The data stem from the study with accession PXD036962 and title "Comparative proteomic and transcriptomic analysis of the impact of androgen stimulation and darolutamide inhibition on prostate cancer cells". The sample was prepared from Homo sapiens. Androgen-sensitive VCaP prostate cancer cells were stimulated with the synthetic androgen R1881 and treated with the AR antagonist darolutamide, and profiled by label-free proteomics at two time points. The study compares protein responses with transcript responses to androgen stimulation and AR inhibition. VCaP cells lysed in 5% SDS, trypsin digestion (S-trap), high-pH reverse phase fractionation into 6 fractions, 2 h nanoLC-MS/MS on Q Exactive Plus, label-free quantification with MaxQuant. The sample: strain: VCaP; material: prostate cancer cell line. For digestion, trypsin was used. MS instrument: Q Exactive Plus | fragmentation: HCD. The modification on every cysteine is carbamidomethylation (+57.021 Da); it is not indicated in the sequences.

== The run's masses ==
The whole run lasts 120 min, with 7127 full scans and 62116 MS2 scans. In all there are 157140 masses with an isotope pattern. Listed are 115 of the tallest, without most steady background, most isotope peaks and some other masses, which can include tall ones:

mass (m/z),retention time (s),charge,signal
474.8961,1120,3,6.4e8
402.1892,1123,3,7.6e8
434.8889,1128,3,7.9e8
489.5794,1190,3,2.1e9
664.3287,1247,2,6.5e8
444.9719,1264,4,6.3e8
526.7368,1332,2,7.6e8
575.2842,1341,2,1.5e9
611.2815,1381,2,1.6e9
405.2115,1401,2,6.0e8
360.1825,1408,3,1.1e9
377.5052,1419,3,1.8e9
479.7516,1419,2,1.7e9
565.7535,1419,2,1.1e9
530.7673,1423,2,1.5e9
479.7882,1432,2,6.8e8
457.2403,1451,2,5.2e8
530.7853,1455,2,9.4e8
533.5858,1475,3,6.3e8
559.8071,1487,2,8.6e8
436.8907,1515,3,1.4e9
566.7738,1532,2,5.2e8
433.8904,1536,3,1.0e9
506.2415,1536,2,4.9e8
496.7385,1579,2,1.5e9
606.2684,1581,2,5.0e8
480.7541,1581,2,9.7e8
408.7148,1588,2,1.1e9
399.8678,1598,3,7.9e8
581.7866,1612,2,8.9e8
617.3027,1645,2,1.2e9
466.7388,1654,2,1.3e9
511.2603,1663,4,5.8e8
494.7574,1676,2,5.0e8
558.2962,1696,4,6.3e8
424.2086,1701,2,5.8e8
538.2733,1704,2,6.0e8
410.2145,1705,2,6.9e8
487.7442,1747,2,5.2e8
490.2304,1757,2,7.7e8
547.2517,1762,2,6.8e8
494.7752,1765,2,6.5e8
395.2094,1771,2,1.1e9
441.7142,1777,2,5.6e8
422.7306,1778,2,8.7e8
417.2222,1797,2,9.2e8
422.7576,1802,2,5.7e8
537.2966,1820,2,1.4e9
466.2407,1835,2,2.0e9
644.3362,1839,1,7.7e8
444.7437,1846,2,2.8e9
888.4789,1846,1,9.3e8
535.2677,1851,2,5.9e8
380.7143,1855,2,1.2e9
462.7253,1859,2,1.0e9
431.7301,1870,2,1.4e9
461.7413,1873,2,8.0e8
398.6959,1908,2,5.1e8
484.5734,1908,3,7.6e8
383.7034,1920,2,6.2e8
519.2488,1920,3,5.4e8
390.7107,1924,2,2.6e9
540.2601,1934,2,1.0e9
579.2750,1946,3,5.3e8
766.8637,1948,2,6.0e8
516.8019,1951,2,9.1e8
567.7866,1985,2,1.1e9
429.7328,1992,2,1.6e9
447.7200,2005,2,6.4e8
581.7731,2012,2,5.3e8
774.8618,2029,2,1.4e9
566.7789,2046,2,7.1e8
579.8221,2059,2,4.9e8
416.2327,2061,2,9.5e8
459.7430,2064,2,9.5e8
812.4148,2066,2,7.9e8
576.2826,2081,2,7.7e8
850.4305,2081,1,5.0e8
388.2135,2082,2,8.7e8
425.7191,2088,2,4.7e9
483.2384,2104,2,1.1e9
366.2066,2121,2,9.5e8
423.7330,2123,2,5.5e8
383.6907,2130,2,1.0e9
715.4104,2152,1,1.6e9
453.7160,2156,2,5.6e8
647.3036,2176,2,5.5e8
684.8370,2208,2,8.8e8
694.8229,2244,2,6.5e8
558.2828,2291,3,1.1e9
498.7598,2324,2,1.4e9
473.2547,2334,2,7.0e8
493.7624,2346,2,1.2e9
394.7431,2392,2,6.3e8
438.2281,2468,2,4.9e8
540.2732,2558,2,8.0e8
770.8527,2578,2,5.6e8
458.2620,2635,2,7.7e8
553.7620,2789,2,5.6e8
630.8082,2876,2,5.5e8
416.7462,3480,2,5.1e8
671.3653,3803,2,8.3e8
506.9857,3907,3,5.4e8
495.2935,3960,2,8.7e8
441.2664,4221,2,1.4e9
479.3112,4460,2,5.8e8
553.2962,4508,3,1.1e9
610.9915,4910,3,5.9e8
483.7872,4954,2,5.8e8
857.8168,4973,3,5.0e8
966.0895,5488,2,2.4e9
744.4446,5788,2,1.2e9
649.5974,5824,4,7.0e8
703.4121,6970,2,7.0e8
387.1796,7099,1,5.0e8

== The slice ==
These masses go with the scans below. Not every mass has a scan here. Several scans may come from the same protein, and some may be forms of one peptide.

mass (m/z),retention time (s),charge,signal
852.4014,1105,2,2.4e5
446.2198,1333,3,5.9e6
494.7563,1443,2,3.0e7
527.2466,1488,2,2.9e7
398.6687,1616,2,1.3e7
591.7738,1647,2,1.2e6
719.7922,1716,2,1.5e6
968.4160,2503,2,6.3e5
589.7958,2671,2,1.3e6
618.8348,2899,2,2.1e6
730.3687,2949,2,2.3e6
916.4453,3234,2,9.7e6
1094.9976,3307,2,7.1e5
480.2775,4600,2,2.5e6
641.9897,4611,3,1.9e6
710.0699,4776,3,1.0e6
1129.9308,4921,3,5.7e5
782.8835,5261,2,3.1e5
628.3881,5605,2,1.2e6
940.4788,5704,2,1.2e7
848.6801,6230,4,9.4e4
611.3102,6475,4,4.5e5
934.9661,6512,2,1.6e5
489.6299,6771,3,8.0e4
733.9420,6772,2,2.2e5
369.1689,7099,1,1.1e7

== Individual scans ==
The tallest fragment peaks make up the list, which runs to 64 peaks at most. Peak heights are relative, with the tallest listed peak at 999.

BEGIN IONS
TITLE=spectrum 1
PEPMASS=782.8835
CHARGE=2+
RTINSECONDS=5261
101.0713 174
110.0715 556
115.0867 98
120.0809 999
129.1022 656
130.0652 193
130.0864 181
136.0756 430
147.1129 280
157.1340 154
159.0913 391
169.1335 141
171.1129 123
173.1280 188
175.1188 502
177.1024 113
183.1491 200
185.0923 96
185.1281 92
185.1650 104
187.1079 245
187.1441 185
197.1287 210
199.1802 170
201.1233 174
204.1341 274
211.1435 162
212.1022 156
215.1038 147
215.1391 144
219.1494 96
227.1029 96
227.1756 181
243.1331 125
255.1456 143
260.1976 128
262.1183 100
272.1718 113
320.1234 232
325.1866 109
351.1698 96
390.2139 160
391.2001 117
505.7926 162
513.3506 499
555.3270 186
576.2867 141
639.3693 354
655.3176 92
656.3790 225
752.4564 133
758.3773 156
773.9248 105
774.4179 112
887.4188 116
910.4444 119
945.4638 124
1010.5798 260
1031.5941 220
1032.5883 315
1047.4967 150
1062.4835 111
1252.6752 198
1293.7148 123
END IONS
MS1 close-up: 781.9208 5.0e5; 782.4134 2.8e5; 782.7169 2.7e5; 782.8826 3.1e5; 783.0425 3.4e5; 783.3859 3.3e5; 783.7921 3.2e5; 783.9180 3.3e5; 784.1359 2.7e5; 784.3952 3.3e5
Peptide candidates:
  FGDVVHFMELWGK (confidence 99%)
Source protein: Integrator complex subunit 9 (INTS9, Q9NV88)
Interpreted peaks: 147.11: y1, 204.13: y2, 390.21: y3, 910.44: y7, 1047.50: y8, 320.12: b3, 655.32: b6, 1062.48: b9, 129.10: y1-H2O, 130.09: y1-NH3, 187.11: y2-NH3, 177.10: a2, 110.07: Imm-H, 120.08: Imm-F, 159.09: Imm-W

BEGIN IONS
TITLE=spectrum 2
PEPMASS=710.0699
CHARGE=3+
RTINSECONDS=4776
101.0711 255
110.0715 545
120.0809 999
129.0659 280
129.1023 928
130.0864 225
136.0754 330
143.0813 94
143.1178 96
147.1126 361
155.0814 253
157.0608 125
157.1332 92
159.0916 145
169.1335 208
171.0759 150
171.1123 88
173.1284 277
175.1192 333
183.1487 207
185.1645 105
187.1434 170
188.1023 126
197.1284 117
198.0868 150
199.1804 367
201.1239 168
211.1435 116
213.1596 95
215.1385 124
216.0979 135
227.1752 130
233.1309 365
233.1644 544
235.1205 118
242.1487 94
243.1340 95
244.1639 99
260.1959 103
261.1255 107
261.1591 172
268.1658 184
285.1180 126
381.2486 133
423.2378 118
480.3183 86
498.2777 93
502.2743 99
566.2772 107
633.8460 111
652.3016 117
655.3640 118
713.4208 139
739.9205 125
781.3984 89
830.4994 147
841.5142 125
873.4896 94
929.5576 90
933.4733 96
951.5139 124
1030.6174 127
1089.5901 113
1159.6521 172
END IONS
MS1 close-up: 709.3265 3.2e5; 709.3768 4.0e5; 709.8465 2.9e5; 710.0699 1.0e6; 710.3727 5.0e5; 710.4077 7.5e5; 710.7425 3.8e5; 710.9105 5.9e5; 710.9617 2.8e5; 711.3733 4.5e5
Peptide candidates:
  KVITESTVHLIQLLENYK (confidence 60%)
Source protein: Tripartite motif-containing protein 16-like protein (TRIM16L, Q309B1) (or a close relative), if the peptide is right
Interpreted peaks: 147.11: y1, 498.28: b9^2, 129.10: y1-H2O, 130.09: y1-NH3, 502.27: y8-NH3^2, 211.14: b2-NH3, 101.07: Imm-Q, 110.07: Imm-H, 136.08: Imm-Y

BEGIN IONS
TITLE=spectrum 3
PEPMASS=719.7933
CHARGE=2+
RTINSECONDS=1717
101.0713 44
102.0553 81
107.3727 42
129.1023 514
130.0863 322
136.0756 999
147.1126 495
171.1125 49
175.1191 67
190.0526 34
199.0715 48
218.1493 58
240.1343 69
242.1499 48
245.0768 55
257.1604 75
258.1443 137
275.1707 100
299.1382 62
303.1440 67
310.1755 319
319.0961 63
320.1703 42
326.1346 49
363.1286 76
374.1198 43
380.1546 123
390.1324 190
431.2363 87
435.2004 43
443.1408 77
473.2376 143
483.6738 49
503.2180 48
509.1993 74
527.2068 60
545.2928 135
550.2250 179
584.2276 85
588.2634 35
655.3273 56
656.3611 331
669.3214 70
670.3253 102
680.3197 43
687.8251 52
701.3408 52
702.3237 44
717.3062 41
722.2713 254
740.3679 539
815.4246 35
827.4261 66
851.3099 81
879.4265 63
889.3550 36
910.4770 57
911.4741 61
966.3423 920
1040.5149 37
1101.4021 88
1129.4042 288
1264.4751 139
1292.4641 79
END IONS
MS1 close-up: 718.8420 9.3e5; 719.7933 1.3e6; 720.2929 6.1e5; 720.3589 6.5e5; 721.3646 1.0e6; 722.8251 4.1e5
Peptide candidates:
  YRDDGDEDYYK (confidence 99%)
Source protein: DNA excision repair protein ERCC-6 (ERCC6, Q03468)
Interpreted peaks: 147.11: y1, 310.18: y2, 473.24: y3, 588.26: y4, 717.31: y5, 889.36: y7, 320.17: b2, 435.20: b3, 550.23: b4, 722.27: b6, 851.31: b7, 966.34: b8, 483.67: b8^2, 1129.40: b9, 1292.46: b10, 129.10: y1-H2O, 130.09: y1-NH3, 1101.40: y9-H2O, 303.14: b2-NH3, 1264.48: a10, 245.08: internal-DE, 102.06: Imm-E, 136.08: Imm-Y

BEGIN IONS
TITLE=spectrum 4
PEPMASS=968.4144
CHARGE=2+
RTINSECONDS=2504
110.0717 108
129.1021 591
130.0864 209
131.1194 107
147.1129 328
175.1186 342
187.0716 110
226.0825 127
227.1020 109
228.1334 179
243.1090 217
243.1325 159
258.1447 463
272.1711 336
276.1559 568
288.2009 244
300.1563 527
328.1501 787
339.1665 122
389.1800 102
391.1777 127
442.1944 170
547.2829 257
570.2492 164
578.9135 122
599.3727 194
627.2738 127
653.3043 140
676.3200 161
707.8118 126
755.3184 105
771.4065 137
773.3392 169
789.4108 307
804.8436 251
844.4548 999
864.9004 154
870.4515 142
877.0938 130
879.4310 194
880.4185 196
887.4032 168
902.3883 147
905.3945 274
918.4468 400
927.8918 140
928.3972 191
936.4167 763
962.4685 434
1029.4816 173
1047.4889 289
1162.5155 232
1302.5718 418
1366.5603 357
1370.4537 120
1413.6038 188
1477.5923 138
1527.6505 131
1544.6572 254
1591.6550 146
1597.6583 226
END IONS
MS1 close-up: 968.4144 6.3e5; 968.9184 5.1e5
Peptide candidates:
  (fo)-DAINQGM(ox)DEELERDEK (confidence 90%)
Source protein: Pyruvate dehydrogenase E1 component subunit beta, mitochondrial (PDHB, P11177)
Interpreted peaks: 147.11: y1, 276.16: y2, 391.18: y3, 547.28: y4, 676.32: y5, 789.41: y6, 918.45: y7, 1047.49: y8, 1162.52: y9, 1366.56: y11, 804.84: y13^2, 328.15: b3, 442.19: b4, 570.25: b5, 627.27: b6, 773.34: b13^2, 129.10: y1-H2O, 130.09: y1-NH3, 258.14: y2-H2O, 771.41: y6-H2O, 1029.48: y8-H2O, 1302.57: y11-CH4SO, 1477.59: y12-NH3, 1591.66: y13-NH3, 1527.65: b13-H2O, 187.07: a2, 300.16: a3, 936.42: parent-CH4SO^2, 228.13: internal-IN, 243.11: internal-NQ, 243.13: internal-EL

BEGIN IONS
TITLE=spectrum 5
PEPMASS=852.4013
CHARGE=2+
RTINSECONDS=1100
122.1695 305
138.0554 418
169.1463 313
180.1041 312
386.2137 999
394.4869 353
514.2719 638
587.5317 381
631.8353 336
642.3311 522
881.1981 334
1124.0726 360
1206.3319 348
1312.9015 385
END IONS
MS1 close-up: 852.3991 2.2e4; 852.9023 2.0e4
Peptide candidates:
  RREM(ox)DDGLAEGGPQR with an M+1 precursor (confidence 60%)
Source protein: Protein lin-37 homolog (LIN37, Q96GY3), if the peptide is right
Interpreted peaks: 514.27: y5

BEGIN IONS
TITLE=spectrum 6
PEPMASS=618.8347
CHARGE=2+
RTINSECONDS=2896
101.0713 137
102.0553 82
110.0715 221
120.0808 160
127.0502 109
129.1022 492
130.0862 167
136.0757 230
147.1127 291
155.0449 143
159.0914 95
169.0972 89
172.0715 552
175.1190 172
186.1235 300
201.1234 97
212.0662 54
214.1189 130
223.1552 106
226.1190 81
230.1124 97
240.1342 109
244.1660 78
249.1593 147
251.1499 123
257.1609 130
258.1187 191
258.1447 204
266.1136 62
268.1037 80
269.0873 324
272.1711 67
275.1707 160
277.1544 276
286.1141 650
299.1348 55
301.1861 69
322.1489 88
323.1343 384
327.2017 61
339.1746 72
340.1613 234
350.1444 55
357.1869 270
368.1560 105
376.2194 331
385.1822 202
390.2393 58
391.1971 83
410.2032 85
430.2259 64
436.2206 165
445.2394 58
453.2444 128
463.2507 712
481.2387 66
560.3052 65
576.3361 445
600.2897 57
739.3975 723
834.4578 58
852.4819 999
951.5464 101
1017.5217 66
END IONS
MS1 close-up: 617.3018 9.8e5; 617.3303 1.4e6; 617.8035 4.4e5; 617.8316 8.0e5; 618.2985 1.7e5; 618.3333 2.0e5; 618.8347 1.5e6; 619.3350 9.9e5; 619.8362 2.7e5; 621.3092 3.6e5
Peptide candidates:
  GNNVLYISTQK (confidence 99%)
Source protein: U6 snRNA-associated Sm-like protein LSm6 (LSM6, P62312)
Interpreted peaks: 147.11: y1, 275.17: y2, 376.22: y3, 463.25: y4, 576.34: y5, 739.40: y6, 852.48: y7, 951.55: y8, 172.07: b2, 286.11: b3, 385.18: b4, 129.10: y1-H2O, 130.09: y1-NH3, 257.16: y2-H2O, 258.14: y2-NH3, 445.24: y4-H2O, 155.04: b2-NH3, 268.10: b3-H2O, 269.09: b3-NH3, 368.16: b4-NH3, 481.24: b5-NH3, 258.12: a3, 357.19: a4, 186.12: internal-NV-CO, 201.12: internal-IS, 214.12: internal-NV, 230.11: internal-TQ, 249.16: internal-LY-CO, 277.15: internal-LY, 327.20: internal-NVL, 390.24: internal-LYI, 430.23: internal-ISTQ, 101.07: Imm-Q, 136.08: Imm-Y

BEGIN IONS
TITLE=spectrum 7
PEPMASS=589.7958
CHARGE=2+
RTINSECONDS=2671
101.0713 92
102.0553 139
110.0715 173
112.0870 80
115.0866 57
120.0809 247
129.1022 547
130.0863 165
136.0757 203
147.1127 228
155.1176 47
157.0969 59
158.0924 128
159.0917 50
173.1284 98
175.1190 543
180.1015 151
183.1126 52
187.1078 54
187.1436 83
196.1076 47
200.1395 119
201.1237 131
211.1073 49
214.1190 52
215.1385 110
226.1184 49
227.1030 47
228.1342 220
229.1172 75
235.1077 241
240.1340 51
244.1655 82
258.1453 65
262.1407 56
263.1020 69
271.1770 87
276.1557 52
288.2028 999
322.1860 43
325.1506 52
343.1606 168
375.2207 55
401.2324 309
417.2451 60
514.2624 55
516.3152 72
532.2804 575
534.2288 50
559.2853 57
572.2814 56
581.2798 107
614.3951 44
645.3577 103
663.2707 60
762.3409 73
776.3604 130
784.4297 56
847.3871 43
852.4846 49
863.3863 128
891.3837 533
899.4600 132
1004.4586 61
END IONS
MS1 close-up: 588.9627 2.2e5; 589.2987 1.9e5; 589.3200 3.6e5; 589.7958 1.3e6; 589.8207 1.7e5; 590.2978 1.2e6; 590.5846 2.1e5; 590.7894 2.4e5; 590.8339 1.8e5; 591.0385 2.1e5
Peptide candidates:
  DFDREVEIR (confidence 99%)
Source protein: Borealin (CDCA8, Q53HL2)
Interpreted peaks: 175.12: y1, 288.20: y2, 417.25: y3, 516.32: y4, 645.36: y5, 401.23: y6^2, 532.28: y8^2, 263.10: b2, 534.23: b4, 663.27: b5, 762.34: b6, 891.38: b7, 1004.46: b8, 158.09: y1-NH3, 271.18: y2-NH3, 784.43: y6-NH3, 899.46: y7-NH3, 235.11: a2, 863.39: a7, 581.28: parent-NH3^2, 201.12: internal-EV-CO, 211.11: internal-EV-H2O, 229.12: internal-EV, 514.26: internal-REVE, 102.06: Imm-E, 112.09: Imm-R-NH3, 120.08: Imm-F

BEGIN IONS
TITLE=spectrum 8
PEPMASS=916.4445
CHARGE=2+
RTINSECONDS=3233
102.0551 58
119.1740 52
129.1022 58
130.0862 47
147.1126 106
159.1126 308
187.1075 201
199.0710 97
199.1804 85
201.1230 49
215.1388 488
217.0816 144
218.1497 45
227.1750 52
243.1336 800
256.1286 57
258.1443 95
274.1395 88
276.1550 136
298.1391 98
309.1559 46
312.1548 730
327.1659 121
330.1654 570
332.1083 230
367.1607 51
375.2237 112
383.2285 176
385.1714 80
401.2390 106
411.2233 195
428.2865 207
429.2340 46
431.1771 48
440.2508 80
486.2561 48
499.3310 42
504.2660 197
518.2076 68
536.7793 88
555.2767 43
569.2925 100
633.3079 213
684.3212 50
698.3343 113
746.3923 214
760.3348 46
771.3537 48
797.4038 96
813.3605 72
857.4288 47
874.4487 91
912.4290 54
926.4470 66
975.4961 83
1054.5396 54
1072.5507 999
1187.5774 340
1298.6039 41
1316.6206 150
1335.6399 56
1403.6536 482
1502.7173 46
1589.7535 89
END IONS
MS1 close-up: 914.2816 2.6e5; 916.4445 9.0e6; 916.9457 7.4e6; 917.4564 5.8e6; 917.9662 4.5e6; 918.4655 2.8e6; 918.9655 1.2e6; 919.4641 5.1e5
Peptide candidates:
  LESVSEDPTQLEEVEK (confidence 99%)
Source protein: N-terminal kinase-like protein (SCYL1, Q96KG9)
Interpreted peaks: 147.11: y1, 276.16: y2, 375.22: y3, 504.27: y4, 633.31: y5, 746.39: y6, 874.45: y7, 975.50: y8, 1072.55: y9, 536.78: y9^2, 1187.58: y10, 1316.62: y11, 1403.65: y12, 1502.72: y13, 1589.75: y14, 243.13: b2, 330.17: b3, 429.23: b4, 760.33: b7, 129.10: y1-H2O, 130.09: y1-NH3, 258.14: y2-H2O, 486.26: y4-H2O, 857.43: y7-NH3, 1054.54: y9-H2O, 1298.60: y11-H2O, 312.15: b3-H2O, 411.22: b4-H2O, 215.14: a2, 401.24: a4, 159.11: internal-SV-CO, 187.11: internal-SV, 199.07: internal-ES-H2O, 217.08: internal-ES, 256.13: internal-SVS-H2O, 274.14: internal-SVS, 309.16: internal-PTQ-H2O, 327.17: internal-PTQ, 332.11: internal-SED, 431.18: internal-VSED, 440.25: internal-PTQL, 569.29: internal-PTQLE, 698.33: internal-PTQLEE, 102.06: Imm-E

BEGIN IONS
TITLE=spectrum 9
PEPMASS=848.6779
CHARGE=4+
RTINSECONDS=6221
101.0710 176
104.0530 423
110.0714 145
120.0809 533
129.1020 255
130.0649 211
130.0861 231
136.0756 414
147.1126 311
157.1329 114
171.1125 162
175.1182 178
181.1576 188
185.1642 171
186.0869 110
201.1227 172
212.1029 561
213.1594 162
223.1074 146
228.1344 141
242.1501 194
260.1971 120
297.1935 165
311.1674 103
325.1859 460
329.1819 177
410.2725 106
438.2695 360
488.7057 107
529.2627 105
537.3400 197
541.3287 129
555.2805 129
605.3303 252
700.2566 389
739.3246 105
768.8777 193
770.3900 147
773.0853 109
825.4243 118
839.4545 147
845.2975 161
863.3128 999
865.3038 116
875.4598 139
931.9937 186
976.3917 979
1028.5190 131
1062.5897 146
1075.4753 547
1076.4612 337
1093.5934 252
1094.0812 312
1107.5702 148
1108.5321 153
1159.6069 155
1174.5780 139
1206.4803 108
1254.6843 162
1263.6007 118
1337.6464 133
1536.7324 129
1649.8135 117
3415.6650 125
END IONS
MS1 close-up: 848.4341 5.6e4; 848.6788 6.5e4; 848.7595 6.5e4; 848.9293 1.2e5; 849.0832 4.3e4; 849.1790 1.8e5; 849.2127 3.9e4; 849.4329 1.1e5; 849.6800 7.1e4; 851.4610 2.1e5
Peptide candidates:
  SHGSESDYIVMPNILVLGAAVMMENKPM(ox)TLK (confidence 85%)
Source protein: Scavenger receptor class B member 1 (SCARB1, Q8WTV0)
Interpreted peaks: 147.11: y1, 260.20: y2, 605.33: y5, 1107.57: y9, 1337.65: y11, 1536.73: y14, 768.88: y14^2, 1649.81: y15, 825.42: y15^2, 1093.59: y20^2, 773.09: y21^3, 700.26: b7, 863.31: b8, 976.39: b9, 488.71: b9^2, 1075.48: b10, 129.10: y1-H2O, 130.09: y1-NH3, 845.30: b8-H2O, 171.11: internal-LG, 185.16: internal-IV-CO, 212.10: internal-PN, 213.16: internal-IV, 228.13: internal-NI, 242.15: internal-LGA, 325.19: internal-PNI, 438.27: internal-PNIL, 537.34: internal-PNILV, 104.05: Imm-M, 110.07: Imm-H, 136.08: Imm-Y

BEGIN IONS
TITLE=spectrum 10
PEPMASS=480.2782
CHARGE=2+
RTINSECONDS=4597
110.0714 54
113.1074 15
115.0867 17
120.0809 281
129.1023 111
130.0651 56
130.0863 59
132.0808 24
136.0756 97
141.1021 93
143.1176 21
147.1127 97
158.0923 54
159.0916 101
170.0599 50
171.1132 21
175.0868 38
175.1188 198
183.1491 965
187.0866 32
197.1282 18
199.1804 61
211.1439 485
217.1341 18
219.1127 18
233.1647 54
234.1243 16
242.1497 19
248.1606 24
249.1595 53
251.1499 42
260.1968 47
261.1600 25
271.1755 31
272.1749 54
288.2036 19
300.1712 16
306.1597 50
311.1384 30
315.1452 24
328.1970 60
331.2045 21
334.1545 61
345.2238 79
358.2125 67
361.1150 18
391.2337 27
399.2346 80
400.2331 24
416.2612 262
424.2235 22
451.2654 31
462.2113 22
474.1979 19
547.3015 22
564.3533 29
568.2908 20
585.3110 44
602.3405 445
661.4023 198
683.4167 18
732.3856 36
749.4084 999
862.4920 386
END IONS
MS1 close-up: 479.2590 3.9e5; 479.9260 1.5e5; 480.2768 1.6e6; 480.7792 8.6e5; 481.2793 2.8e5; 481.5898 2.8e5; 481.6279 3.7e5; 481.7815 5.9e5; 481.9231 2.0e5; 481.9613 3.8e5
Peptide candidates:
  PLFWAGLR (confidence 99%)
Source protein: Protoporphyrinogen oxidase (PPOX, P50336)
Interpreted peaks: 175.12: y1, 288.20: y2, 345.22: y3, 416.26: y4, 602.34: y5, 749.41: y6, 862.49: y7, 211.14: b2, 358.21: b3, 158.09: y1-NH3, 271.18: y2-NH3, 328.20: y3-NH3, 399.23: y4-NH3, 585.31: y5-NH3, 732.39: y6-NH3, 183.15: a2, 143.12: internal-GL-CO, 171.11: internal-GL, 233.16: internal-LF-CO, 242.15: internal-AGL, 261.16: internal-LF, 306.16: internal-FW-CO, 315.15: internal-WAG, 334.15: internal-FW, 462.21: internal-FWAG, 120.08: Imm-F, 159.09: Imm-W

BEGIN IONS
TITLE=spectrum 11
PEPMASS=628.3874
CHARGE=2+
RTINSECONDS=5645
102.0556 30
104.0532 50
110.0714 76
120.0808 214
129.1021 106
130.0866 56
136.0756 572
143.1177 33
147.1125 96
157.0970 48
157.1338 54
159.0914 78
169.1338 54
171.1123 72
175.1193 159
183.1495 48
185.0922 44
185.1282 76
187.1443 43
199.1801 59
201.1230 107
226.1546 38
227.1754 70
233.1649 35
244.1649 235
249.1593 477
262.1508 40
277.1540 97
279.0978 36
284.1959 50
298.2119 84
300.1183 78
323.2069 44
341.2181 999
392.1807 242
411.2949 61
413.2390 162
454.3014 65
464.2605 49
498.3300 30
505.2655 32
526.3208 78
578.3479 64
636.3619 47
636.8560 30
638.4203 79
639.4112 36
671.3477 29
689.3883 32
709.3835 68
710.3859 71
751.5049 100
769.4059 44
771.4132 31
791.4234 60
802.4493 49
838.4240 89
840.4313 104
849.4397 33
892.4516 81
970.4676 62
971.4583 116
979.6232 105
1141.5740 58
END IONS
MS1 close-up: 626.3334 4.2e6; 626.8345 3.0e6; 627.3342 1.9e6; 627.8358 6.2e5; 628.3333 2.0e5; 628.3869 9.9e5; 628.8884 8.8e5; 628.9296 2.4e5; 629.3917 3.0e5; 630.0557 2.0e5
Peptide candidates:
  LYDILALLPPK (confidence 99%)
Source protein: HEAT repeat-containing protein 5B (HEATR5B, Q9P2D3)
Interpreted peaks: 147.11: y1, 244.16: y2, 341.22: y3, 454.30: y4, 284.20: y5^2, 638.42: y6, 751.50: y7, 979.62: y9, 277.15: b2, 392.18: b3, 505.27: b4, 689.39: b6, 129.10: y1-H2O, 130.09: y1-NH3, 226.15: y2-H2O, 323.21: y3-H2O, 249.16: a2, 157.13: internal-LA-CO, 185.13: internal-LA, 199.18: internal-IL-CO, 227.18: internal-IL, 279.10: internal-YD, 298.21: internal-ILA, 411.29: internal-ILAL, 413.24: internal-DILA, 136.08: Imm-Y

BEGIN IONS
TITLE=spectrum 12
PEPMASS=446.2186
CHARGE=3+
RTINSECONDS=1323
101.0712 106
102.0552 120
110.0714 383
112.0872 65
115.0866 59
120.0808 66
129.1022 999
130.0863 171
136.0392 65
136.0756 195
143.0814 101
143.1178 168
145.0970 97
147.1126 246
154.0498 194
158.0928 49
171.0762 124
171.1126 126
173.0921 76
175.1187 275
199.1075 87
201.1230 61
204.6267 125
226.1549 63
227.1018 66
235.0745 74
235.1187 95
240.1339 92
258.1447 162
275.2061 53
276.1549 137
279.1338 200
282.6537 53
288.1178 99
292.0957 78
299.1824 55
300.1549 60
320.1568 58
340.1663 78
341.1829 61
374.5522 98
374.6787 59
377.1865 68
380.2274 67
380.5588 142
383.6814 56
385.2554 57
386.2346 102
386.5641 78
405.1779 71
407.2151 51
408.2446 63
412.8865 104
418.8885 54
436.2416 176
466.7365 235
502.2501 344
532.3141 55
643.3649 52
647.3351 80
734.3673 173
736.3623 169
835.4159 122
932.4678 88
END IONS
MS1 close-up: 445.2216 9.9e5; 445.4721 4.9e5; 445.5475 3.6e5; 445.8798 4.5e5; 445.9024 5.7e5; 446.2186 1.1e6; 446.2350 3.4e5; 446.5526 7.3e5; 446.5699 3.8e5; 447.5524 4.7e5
Peptide candidates:
  SM(ox)GLPTSDEQKK (confidence 99%)
Source protein: Nuclear migration protein nudC (NUDC, Q9Y266)
Interpreted peaks: 147.11: y1, 275.21: y2, 532.31: y4, 647.34: y5, 734.37: y6, 835.42: y7, 932.47: y8, 466.74: y8^2, 235.07: b2, 292.10: b3, 405.18: b4, 129.10: y1-H2O, 130.09: y1-NH3, 385.26: y3-H2O, 258.14: y4-NH3^2, 171.08: b2-CH4SO, 341.18: b4-CH4SO, 377.19: a4, 101.07: Imm-Q, 102.06: Imm-E

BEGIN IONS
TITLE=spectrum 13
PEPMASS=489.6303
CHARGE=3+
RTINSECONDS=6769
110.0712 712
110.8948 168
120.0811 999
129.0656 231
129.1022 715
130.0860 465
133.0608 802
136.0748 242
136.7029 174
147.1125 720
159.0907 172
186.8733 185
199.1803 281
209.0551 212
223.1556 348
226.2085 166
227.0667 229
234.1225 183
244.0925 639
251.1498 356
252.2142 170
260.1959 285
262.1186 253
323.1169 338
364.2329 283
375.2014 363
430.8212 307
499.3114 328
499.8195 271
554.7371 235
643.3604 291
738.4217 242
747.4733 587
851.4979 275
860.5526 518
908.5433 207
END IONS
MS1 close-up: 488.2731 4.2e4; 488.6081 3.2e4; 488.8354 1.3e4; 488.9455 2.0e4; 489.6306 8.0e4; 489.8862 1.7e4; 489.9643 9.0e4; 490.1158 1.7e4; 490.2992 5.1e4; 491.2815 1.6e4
Peptide candidates:
  DQLLHILFNLIK (confidence 99%)
Source protein: RAB11-binding protein RELCH (RELCH, Q9P260)
Interpreted peaks: 147.11: y1, 260.20: y2, 747.47: y6, 860.55: y7, 499.31: y8^2, 244.09: b2, 129.10: y1-H2O, 130.09: y1-NH3, 227.07: b2-NH3, 223.16: internal-LH-CO, 234.12: internal-FN-CO, 251.15: internal-LH, 262.12: internal-FN, 364.23: internal-LLH, 375.20: internal-LFN, 110.07: Imm-H, 120.08: Imm-F

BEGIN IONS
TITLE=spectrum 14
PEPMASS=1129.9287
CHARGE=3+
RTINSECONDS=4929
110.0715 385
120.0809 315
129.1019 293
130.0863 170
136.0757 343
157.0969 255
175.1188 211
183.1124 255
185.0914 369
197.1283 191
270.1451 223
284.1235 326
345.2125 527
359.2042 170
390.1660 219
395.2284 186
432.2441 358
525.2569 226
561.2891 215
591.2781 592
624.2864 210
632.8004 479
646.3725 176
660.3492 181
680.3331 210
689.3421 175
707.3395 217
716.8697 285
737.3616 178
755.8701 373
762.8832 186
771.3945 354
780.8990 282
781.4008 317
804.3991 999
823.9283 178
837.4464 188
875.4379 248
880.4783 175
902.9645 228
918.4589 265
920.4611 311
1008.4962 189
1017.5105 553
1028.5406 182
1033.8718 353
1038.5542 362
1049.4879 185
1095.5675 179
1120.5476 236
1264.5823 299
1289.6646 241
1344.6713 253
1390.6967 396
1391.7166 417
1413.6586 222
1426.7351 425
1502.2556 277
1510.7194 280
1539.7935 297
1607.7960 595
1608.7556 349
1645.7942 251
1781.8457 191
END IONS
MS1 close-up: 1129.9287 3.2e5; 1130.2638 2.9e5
Peptide candidates:
  VTSPPTVQSTISSSPIHQ(deam)LSSTIGTYATLSPTK (confidence 40%)
  VTSPPTVQSTISSSPIHQLSSTIGTYATLSPTK with an M+1 precursor (confidence 30%)
Either deamidation, or the instrument picked a heavier isotope.
Source protein: Catenin delta-2 (CTNND2, Q9UQB3), if the peptide is right
Interpreted peaks for the leading candidate: 345.21: y3, 432.24: y4, 646.37: y6, 359.20: y7^2, 880.48: y8, 1038.55: y10, 1426.74: y14, 1095.57: y21^2, 1289.66: y25^2, 1502.26: y29^2, 129.10: y1-H2O, 130.09: y1-NH3, 1344.67: y26-H2O^2, 183.11: b2-H2O, 270.15: b3-H2O, 395.23: internal-PPTV, 110.07: Imm-H, 136.08: Imm-Y

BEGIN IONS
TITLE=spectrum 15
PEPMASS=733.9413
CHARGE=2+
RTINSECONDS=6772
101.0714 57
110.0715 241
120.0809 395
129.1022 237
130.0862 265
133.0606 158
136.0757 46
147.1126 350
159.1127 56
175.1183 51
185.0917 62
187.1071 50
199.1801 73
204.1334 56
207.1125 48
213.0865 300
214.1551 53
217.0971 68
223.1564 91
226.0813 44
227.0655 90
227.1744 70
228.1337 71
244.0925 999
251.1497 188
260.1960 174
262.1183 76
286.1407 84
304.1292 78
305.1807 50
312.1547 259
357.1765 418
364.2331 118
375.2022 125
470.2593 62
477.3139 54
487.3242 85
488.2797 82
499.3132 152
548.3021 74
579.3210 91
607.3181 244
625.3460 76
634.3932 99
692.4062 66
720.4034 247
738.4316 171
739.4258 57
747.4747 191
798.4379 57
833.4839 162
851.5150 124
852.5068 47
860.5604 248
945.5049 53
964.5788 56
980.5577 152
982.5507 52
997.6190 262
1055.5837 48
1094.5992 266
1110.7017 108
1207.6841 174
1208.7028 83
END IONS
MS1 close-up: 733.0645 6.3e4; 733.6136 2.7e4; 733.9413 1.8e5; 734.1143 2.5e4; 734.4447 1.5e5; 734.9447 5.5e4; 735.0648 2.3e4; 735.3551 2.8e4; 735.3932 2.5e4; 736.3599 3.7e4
Same neutral mass as scan 13, in a different charge state and at about the same time. Recurring here: scan 13's b2, y1, y2, y6, y7 and y8^2.
Peptide candidates:
  DQLLHILFNLIK (confidence 99%)
Source protein: RAB11-binding protein RELCH (RELCH, Q9P260)
Interpreted peaks: 147.11: y1, 260.20: y2, 487.32: y4, 634.39: y5, 747.47: y6, 860.56: y7, 997.62: y8, 499.31: y8^2, 1110.70: y9, 244.09: b2, 357.18: b3, 470.26: b4, 607.32: b5, 720.40: b6, 833.48: b7, 980.56: b8, 1094.60: b9, 1207.68: b10, 129.10: y1-H2O, 130.09: y1-NH3, 226.08: b2-H2O, 227.07: b2-NH3, 579.32: a5, 692.41: a6, 199.18: internal-LL-CO, 223.16: internal-LH-CO, 227.17: internal-LL, 228.13: internal-NL, 251.15: internal-LH, 262.12: internal-FN, 364.23: internal-LLH, 375.20: internal-LFN, 101.07: Imm-Q, 110.07: Imm-H, 120.08: Imm-F

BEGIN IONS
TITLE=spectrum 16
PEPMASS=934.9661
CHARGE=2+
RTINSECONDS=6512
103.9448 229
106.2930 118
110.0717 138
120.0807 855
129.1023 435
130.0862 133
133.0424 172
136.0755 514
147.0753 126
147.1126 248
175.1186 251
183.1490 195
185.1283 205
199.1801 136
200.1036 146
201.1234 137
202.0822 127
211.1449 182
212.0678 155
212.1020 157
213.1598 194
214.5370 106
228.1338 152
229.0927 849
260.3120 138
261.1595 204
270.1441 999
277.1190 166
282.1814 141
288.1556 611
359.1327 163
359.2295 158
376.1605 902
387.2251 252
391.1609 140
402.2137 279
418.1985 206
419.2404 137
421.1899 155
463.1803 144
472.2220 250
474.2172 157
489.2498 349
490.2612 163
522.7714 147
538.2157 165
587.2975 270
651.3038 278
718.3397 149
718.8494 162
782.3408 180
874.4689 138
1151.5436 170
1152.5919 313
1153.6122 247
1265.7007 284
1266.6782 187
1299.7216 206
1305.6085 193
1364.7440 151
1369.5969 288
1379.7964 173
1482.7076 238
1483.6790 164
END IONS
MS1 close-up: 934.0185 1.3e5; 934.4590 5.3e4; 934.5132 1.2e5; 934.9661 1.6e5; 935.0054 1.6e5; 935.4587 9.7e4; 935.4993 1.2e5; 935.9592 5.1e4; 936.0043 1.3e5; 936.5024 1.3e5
Peptide candidates:
  SSLVLSMLQQMLM(ox)EDK (confidence 99%)
Source protein: RAB11-binding protein RELCH (RELCH, Q9P260)
Interpreted peaks: 147.11: y1, 538.22: y4, 651.30: y5, 782.34: y6, 1151.54: y9, 1369.60: y11, 1482.71: y12, 288.16: b3, 387.23: b4, 129.10: y1-H2O, 130.09: y1-NH3, 474.22: y4-CH4SO, 718.34: y6-CH4SO, 270.14: b3-H2O, 147.08: a2, 359.23: a4

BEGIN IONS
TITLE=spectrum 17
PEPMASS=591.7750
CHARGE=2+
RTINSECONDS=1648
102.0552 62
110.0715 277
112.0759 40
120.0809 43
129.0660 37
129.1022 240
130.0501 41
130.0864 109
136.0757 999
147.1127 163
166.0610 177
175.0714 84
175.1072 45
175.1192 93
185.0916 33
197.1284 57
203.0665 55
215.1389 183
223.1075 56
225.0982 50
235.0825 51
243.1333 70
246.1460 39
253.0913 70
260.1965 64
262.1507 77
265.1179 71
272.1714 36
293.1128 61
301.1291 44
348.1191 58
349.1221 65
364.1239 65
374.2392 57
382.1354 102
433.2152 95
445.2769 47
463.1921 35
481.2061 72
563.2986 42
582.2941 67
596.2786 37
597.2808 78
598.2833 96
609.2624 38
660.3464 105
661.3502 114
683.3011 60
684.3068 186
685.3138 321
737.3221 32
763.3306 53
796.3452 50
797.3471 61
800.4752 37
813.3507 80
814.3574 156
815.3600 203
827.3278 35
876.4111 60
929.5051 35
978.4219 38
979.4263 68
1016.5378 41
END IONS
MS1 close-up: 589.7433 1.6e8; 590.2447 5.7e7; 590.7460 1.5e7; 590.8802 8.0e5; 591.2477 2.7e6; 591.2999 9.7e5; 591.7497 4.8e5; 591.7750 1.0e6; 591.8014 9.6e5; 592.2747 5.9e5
Peptide candidates:
  EIIEQM(ox)EM(ox)K (confidence 90%)
Source protein: Exocyst complex component 5 (EXOC5, O00471)
Interpreted peaks: 147.11: y1, 827.33: y6, 243.13: b2, 129.10: y1-H2O, 130.09: y1-NH3, 763.33: y6-CH4SO, 876.41: y7-CH4SO, 102.06: a1, 215.14: a2

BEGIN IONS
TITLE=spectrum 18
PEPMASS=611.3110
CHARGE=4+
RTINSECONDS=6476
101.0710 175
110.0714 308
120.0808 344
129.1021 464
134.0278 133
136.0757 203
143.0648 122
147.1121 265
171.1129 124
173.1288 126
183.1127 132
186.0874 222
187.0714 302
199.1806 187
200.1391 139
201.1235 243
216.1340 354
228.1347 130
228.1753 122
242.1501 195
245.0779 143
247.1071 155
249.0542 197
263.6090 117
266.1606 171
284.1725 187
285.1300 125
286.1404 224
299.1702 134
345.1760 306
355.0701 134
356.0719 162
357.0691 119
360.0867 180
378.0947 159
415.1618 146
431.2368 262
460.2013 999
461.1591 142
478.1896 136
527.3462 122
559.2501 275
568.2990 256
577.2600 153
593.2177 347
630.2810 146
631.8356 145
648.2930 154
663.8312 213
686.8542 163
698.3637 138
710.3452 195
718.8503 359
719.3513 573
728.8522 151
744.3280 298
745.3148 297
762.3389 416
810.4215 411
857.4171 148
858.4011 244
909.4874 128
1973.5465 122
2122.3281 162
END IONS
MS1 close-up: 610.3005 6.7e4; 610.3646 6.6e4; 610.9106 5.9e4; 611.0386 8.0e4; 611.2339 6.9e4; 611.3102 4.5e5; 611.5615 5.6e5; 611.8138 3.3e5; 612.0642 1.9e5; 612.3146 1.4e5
Peptide candidates:
  QYGEVANLLQGVM(ox)NVLEHFHK (confidence 99%)
Source protein: Vacuolar protein sorting-associated protein 53 homolog (VPS53, Q5VIR6)
Interpreted peaks: 147.11: y1, 284.17: y2, 431.24: y3, 568.30: y4, 810.42: y6, 909.49: y7, 663.83: y11^2, 478.19: b4, 577.26: b5, 648.29: b6, 762.34: b7, 129.10: y1-H2O, 266.16: y2-H2O, 631.84: y11-CH4SO^2, 718.85: y12-H2O^2, 719.35: y12-NH3^2, 461.16: b4-NH3, 559.25: b5-H2O, 630.28: b6-H2O, 744.33: b7-H2O, 745.31: b7-NH3, 857.42: b8-H2O, 858.40: b8-NH3, 101.07: a1, 171.11: internal-VA, 186.09: internal-AN, 187.07: internal-GE, 200.14: internal-NL-CO, 228.13: internal-NL, 242.15: internal-LQ, 286.14: internal-GEV, 299.17: internal-ANL, 110.07: Imm-H, 120.08: Imm-F, 136.08: Imm-Y

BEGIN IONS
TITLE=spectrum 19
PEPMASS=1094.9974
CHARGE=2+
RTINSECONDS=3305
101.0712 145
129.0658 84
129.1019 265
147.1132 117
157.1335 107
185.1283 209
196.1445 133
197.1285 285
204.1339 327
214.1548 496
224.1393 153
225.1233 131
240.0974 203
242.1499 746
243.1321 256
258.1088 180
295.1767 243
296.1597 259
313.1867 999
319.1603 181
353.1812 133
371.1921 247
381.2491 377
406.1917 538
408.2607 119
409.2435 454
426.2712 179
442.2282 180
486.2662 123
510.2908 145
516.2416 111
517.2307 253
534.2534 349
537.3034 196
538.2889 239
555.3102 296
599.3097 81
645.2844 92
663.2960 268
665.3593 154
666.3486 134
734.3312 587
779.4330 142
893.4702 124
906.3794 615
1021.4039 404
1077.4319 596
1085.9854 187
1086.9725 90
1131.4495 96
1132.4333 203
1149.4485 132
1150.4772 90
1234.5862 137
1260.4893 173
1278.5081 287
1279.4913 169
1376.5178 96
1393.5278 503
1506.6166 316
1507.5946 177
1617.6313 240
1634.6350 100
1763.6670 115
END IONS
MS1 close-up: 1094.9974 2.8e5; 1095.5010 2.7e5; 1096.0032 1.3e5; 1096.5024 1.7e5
Peptide candidates:
  QLALEQLDEQDGDAEQSN(deam)GK (confidence 99%)
Source protein: Ubiquitin carboxyl-terminal hydrolase 48 (USP48, Q86UV5)
Interpreted peaks: 147.11: y1, 204.13: y2, 319.16: y3, 406.19: y4, 534.25: y5, 663.30: y6, 734.33: y7, 906.38: y9, 1021.40: y10, 1278.51: y12, 1393.53: y13, 1506.62: y14, 242.15: b2, 313.19: b3, 426.27: b4, 555.31: b5, 129.10: y1-H2O, 516.24: y5-H2O, 517.23: y5-NH3, 645.28: y6-H2O, 1131.45: y11-H2O, 1132.43: y11-NH3, 1260.49: y12-H2O, 1376.52: y13-NH3, 1617.63: y15-NH3, 224.14: b2-H2O, 225.12: b2-NH3, 295.18: b3-H2O, 296.16: b3-NH3, 408.26: b4-H2O, 409.24: b4-NH3, 537.30: b5-H2O, 538.29: b5-NH3, 665.36: b6-H2O, 666.35: b6-NH3, 779.43: b7-NH3, 893.47: b8-H2O, 101.07: a1, 214.15: a2, 1085.99: parent-H2O^2, 157.13: internal-LA-CO, 185.13: internal-LA, 240.10: internal-EQ-H2O, 243.13: internal-LE, 258.11: internal-EQ, 353.18: internal-LEQ-H2O, 371.19: internal-LEQ, 442.23: internal-ALEQ

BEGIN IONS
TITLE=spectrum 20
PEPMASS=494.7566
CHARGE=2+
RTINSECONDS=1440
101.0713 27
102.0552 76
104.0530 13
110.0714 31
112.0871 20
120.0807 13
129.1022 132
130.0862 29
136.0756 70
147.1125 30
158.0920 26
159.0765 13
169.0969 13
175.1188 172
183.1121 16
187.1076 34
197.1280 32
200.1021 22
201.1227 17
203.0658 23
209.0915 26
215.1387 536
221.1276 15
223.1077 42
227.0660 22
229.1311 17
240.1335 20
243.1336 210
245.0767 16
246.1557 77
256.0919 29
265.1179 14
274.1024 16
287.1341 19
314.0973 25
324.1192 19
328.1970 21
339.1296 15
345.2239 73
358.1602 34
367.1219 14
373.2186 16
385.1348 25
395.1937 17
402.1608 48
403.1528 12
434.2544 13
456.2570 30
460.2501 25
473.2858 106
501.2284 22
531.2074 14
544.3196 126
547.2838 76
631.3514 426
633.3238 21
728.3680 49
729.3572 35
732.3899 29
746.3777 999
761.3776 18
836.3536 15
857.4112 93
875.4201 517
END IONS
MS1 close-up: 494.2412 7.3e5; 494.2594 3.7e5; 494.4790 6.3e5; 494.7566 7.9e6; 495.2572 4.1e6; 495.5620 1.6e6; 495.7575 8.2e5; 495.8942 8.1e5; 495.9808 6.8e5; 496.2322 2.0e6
Peptide candidates:
  IEDSAQVAR (confidence 99%)
Source protein: SAM pointed domain-containing Ets transcription factor (SPDEF, O95238)
Interpreted peaks: 175.12: y1, 246.16: y2, 345.22: y3, 473.29: y4, 544.32: y5, 631.35: y6, 746.38: y7, 875.42: y8, 243.13: b2, 358.16: b3, 158.09: y1-NH3, 229.13: y2-NH3, 328.20: y3-NH3, 456.26: y4-NH3, 728.37: y7-H2O, 729.36: y7-NH3, 857.41: y8-H2O, 215.14: a2, 159.08: internal-SA, 200.10: internal-AQ, 203.07: internal-DS, 227.07: internal-ED-H2O, 245.08: internal-ED, 256.09: internal-DSA-H2O, 274.10: internal-DSA, 287.13: internal-SAQ, 402.16: internal-DSAQ, 101.07: Imm-Q, 102.06: Imm-E, 112.09: Imm-R-NH3

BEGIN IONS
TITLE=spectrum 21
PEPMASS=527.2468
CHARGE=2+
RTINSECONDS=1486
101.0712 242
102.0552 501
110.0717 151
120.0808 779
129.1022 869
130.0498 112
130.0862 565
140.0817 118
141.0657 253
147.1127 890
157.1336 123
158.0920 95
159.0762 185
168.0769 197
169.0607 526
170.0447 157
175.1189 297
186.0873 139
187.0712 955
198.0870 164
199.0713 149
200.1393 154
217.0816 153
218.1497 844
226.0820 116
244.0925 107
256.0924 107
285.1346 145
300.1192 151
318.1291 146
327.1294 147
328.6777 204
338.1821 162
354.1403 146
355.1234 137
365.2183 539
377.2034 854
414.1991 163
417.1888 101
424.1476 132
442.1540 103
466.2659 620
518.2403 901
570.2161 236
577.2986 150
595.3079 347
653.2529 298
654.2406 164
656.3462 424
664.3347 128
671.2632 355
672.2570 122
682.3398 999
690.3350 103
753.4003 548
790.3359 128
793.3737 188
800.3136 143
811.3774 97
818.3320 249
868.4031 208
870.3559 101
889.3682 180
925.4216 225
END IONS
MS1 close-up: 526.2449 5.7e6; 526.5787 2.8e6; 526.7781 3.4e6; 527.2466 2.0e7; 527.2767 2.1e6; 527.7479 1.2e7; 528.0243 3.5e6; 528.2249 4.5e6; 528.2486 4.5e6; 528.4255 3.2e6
Peptide candidates:
  QGGESETFAK (confidence 99%)
Source protein: Mothers against decapentaplegic homolog 4 (SMAD4, Q13485)
Interpreted peaks: 147.11: y1, 218.15: y2, 365.22: y3, 466.27: y4, 595.31: y5, 682.34: y6, 811.38: y7, 868.40: y8, 925.42: y9, 186.09: b2, 129.10: y1-H2O, 130.09: y1-NH3, 200.14: y2-H2O, 577.30: y5-H2O, 664.33: y6-H2O, 793.37: y7-H2O, 168.08: b2-H2O, 169.06: b2-NH3, 226.08: b3-NH3, 354.14: b4-H2O, 355.12: b4-NH3, 442.15: b5-NH3, 570.22: b6-H2O, 671.26: b7-H2O, 818.33: b8-H2O, 889.37: b9-H2O, 101.07: a1, 158.09: a2, 518.24: parent-H2O^2, 159.08: internal-GE-CO, 187.07: internal-GE, 199.07: internal-ES-H2O, 217.08: internal-ES, 244.09: internal-GGE, 300.12: internal-SET-H2O, 318.13: internal-SET, 102.06: Imm-E, 120.08: Imm-F

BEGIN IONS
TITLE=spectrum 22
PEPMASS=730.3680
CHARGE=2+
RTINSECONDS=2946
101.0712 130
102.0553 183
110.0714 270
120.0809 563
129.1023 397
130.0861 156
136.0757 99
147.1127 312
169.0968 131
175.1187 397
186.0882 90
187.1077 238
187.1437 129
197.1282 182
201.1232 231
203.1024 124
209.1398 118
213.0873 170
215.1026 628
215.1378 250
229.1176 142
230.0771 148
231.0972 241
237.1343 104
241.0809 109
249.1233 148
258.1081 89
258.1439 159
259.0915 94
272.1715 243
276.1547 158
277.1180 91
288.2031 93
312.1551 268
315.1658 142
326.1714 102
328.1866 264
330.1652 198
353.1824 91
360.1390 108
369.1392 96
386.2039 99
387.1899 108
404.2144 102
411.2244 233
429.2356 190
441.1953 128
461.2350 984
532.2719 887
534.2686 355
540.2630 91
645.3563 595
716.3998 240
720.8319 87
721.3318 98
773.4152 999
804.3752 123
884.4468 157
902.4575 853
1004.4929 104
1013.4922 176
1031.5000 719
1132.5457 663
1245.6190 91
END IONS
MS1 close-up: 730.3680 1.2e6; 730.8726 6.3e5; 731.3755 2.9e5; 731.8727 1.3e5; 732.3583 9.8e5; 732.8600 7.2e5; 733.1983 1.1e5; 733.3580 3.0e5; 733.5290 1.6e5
Peptide candidates:
  VDLTEEGALAGQEK (confidence 99%)
Source protein: Ras-related protein Rab-20 (RAB20, Q9NX57)
Interpreted peaks: 147.11: y1, 276.15: y2, 404.21: y3, 461.24: y4, 532.27: y5, 645.36: y6, 716.40: y7, 773.42: y8, 902.46: y9, 1031.50: y10, 1132.55: y11, 215.10: b2, 328.19: b3, 429.24: b4, 129.10: y1-H2O, 130.09: y1-NH3, 258.14: y2-H2O, 386.20: y3-H2O, 387.19: y3-NH3, 884.45: y9-H2O, 1013.49: y10-H2O, 411.22: b4-H2O, 540.26: b5-H2O, 187.11: a2, 186.09: internal-GQ, 187.14: internal-LT-CO, 197.13: internal-LT-H2O, 201.12: internal-DL-CO, 203.10: internal-TE-CO, 213.09: internal-TE-H2O, 215.14: internal-LT, 229.12: internal-DL, 231.10: internal-TE, 241.08: internal-EE-H2O, 258.11: internal-QE, 259.09: internal-EE, 312.16: internal-DLT-H2O, 330.17: internal-DLT, 360.14: internal-TEE, 101.07: Imm-Q, 102.06: Imm-E

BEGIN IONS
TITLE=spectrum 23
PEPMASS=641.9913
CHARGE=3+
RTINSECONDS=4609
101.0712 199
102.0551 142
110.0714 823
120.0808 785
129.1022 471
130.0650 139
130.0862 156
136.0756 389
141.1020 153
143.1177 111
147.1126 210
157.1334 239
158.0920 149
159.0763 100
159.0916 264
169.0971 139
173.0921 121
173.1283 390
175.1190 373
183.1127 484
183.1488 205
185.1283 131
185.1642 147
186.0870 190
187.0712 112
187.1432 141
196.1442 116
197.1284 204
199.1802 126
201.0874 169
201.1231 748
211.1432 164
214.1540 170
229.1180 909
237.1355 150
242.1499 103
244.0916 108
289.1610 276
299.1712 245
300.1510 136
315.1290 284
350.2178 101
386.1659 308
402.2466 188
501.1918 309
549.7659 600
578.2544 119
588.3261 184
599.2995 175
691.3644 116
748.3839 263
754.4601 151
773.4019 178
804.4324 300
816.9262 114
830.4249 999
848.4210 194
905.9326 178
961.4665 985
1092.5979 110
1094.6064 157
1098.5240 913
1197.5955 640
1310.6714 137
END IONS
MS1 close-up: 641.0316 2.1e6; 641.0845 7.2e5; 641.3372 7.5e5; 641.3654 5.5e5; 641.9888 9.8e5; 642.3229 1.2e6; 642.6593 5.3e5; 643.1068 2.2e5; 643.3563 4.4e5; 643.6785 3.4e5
Peptide candidates:
  LDAENAIVHMGGQWLGGR (confidence 99%)
Source protein: Nucleolysin TIAR (TIAL1, Q01085)
Interpreted peaks: 175.12: y1, 289.16: y3, 402.25: y4, 588.33: y5, 773.40: y7, 830.42: y8, 961.47: y9, 1098.52: y10, 549.77: y10^2, 1197.60: y11, 599.30: y11^2, 1310.67: y12, 691.36: y13^2, 748.38: y14^2, 848.42: y16^2, 905.93: y17^2, 229.12: b2, 300.15: b3, 158.09: y1-NH3, 201.12: a2, 157.13: internal-AI-CO, 159.08: internal-DA-CO, 173.09: internal-AE-CO, 185.13: internal-AI, 186.09: internal-NA, 187.07: internal-DA, 201.09: internal-AE, 237.14: internal-VH, 244.09: internal-EN, 299.17: internal-NAI, 315.13: internal-AEN, 350.22: internal-IVH, 386.17: internal-AENA, 101.07: Imm-Q, 102.06: Imm-E, 110.07: Imm-H, 159.09: Imm-W

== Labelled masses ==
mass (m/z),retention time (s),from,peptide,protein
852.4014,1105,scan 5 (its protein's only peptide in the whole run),RREM(ox)DDGLAEGGPQR with an M+1 precursor (uncertain),"LIN37, if the peptide is right (rests on one peptide)"
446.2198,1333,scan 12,SM(ox)GLPTSDEQKK,NUDC
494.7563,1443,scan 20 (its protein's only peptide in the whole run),IEDSAQVAR,SPDEF (rests on one peptide)
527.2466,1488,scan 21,QGGESETFAK,SMAD4
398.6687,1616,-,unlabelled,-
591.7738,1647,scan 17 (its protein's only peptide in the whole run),EIIEQM(ox)EM(ox)K,EXOC5 (rests on one peptide)
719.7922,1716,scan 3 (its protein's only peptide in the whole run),YRDDGDEDYYK,ERCC6 (rests on one peptide)
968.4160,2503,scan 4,(fo)-DAINQGM(ox)DEELERDEK,PDHB
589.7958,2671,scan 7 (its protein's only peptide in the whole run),DFDREVEIR,CDCA8 (rests on one peptide)
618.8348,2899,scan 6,GNNVLYISTQK,LSM6
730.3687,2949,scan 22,VDLTEEGALAGQEK,RAB20
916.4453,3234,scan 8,LESVSEDPTQLEEVEK,SCYL1
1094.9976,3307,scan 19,QLALEQLDEQDGDAEQSN(deam)GK,USP48
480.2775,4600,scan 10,PLFWAGLR,PPOX
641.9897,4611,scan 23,LDAENAIVHMGGQWLGGR,TIAL1
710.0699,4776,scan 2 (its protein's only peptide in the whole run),KVITESTVHLIQLLENYK (uncertain),"TRIM16L (or a close relative), if the peptide is right (rests on one peptide)"
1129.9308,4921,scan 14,VTSPPTVQSTISSSPIHQ(deam)LSSTIGTYATLSPTK (only a guess),"CTNND2, if the peptide is right"
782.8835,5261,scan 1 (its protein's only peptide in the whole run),FGDVVHFMELWGK,INTS9 (rests on one peptide)
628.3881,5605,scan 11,LYDILALLPPK,HEATR5B
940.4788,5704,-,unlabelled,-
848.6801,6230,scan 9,SHGSESDYIVMPNILVLGAAVMMENKPM(ox)TLK,SCARB1
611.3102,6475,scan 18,QYGEVANLLQGVM(ox)NVLEHFHK,VPS53
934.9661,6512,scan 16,SSLVLSMLQQMLM(ox)EDK,RELCH
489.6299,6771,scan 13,DQLLHILFNLIK,RELCH
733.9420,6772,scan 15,DQLLHILFNLIK,RELCH
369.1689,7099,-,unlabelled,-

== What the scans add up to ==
- Scans 13, 15 and 16: 2 peptides of RAB11-binding protein RELCH (RELCH, Q9P260). These scans cover residues 560-571 and 637-652 of its 1216 residues.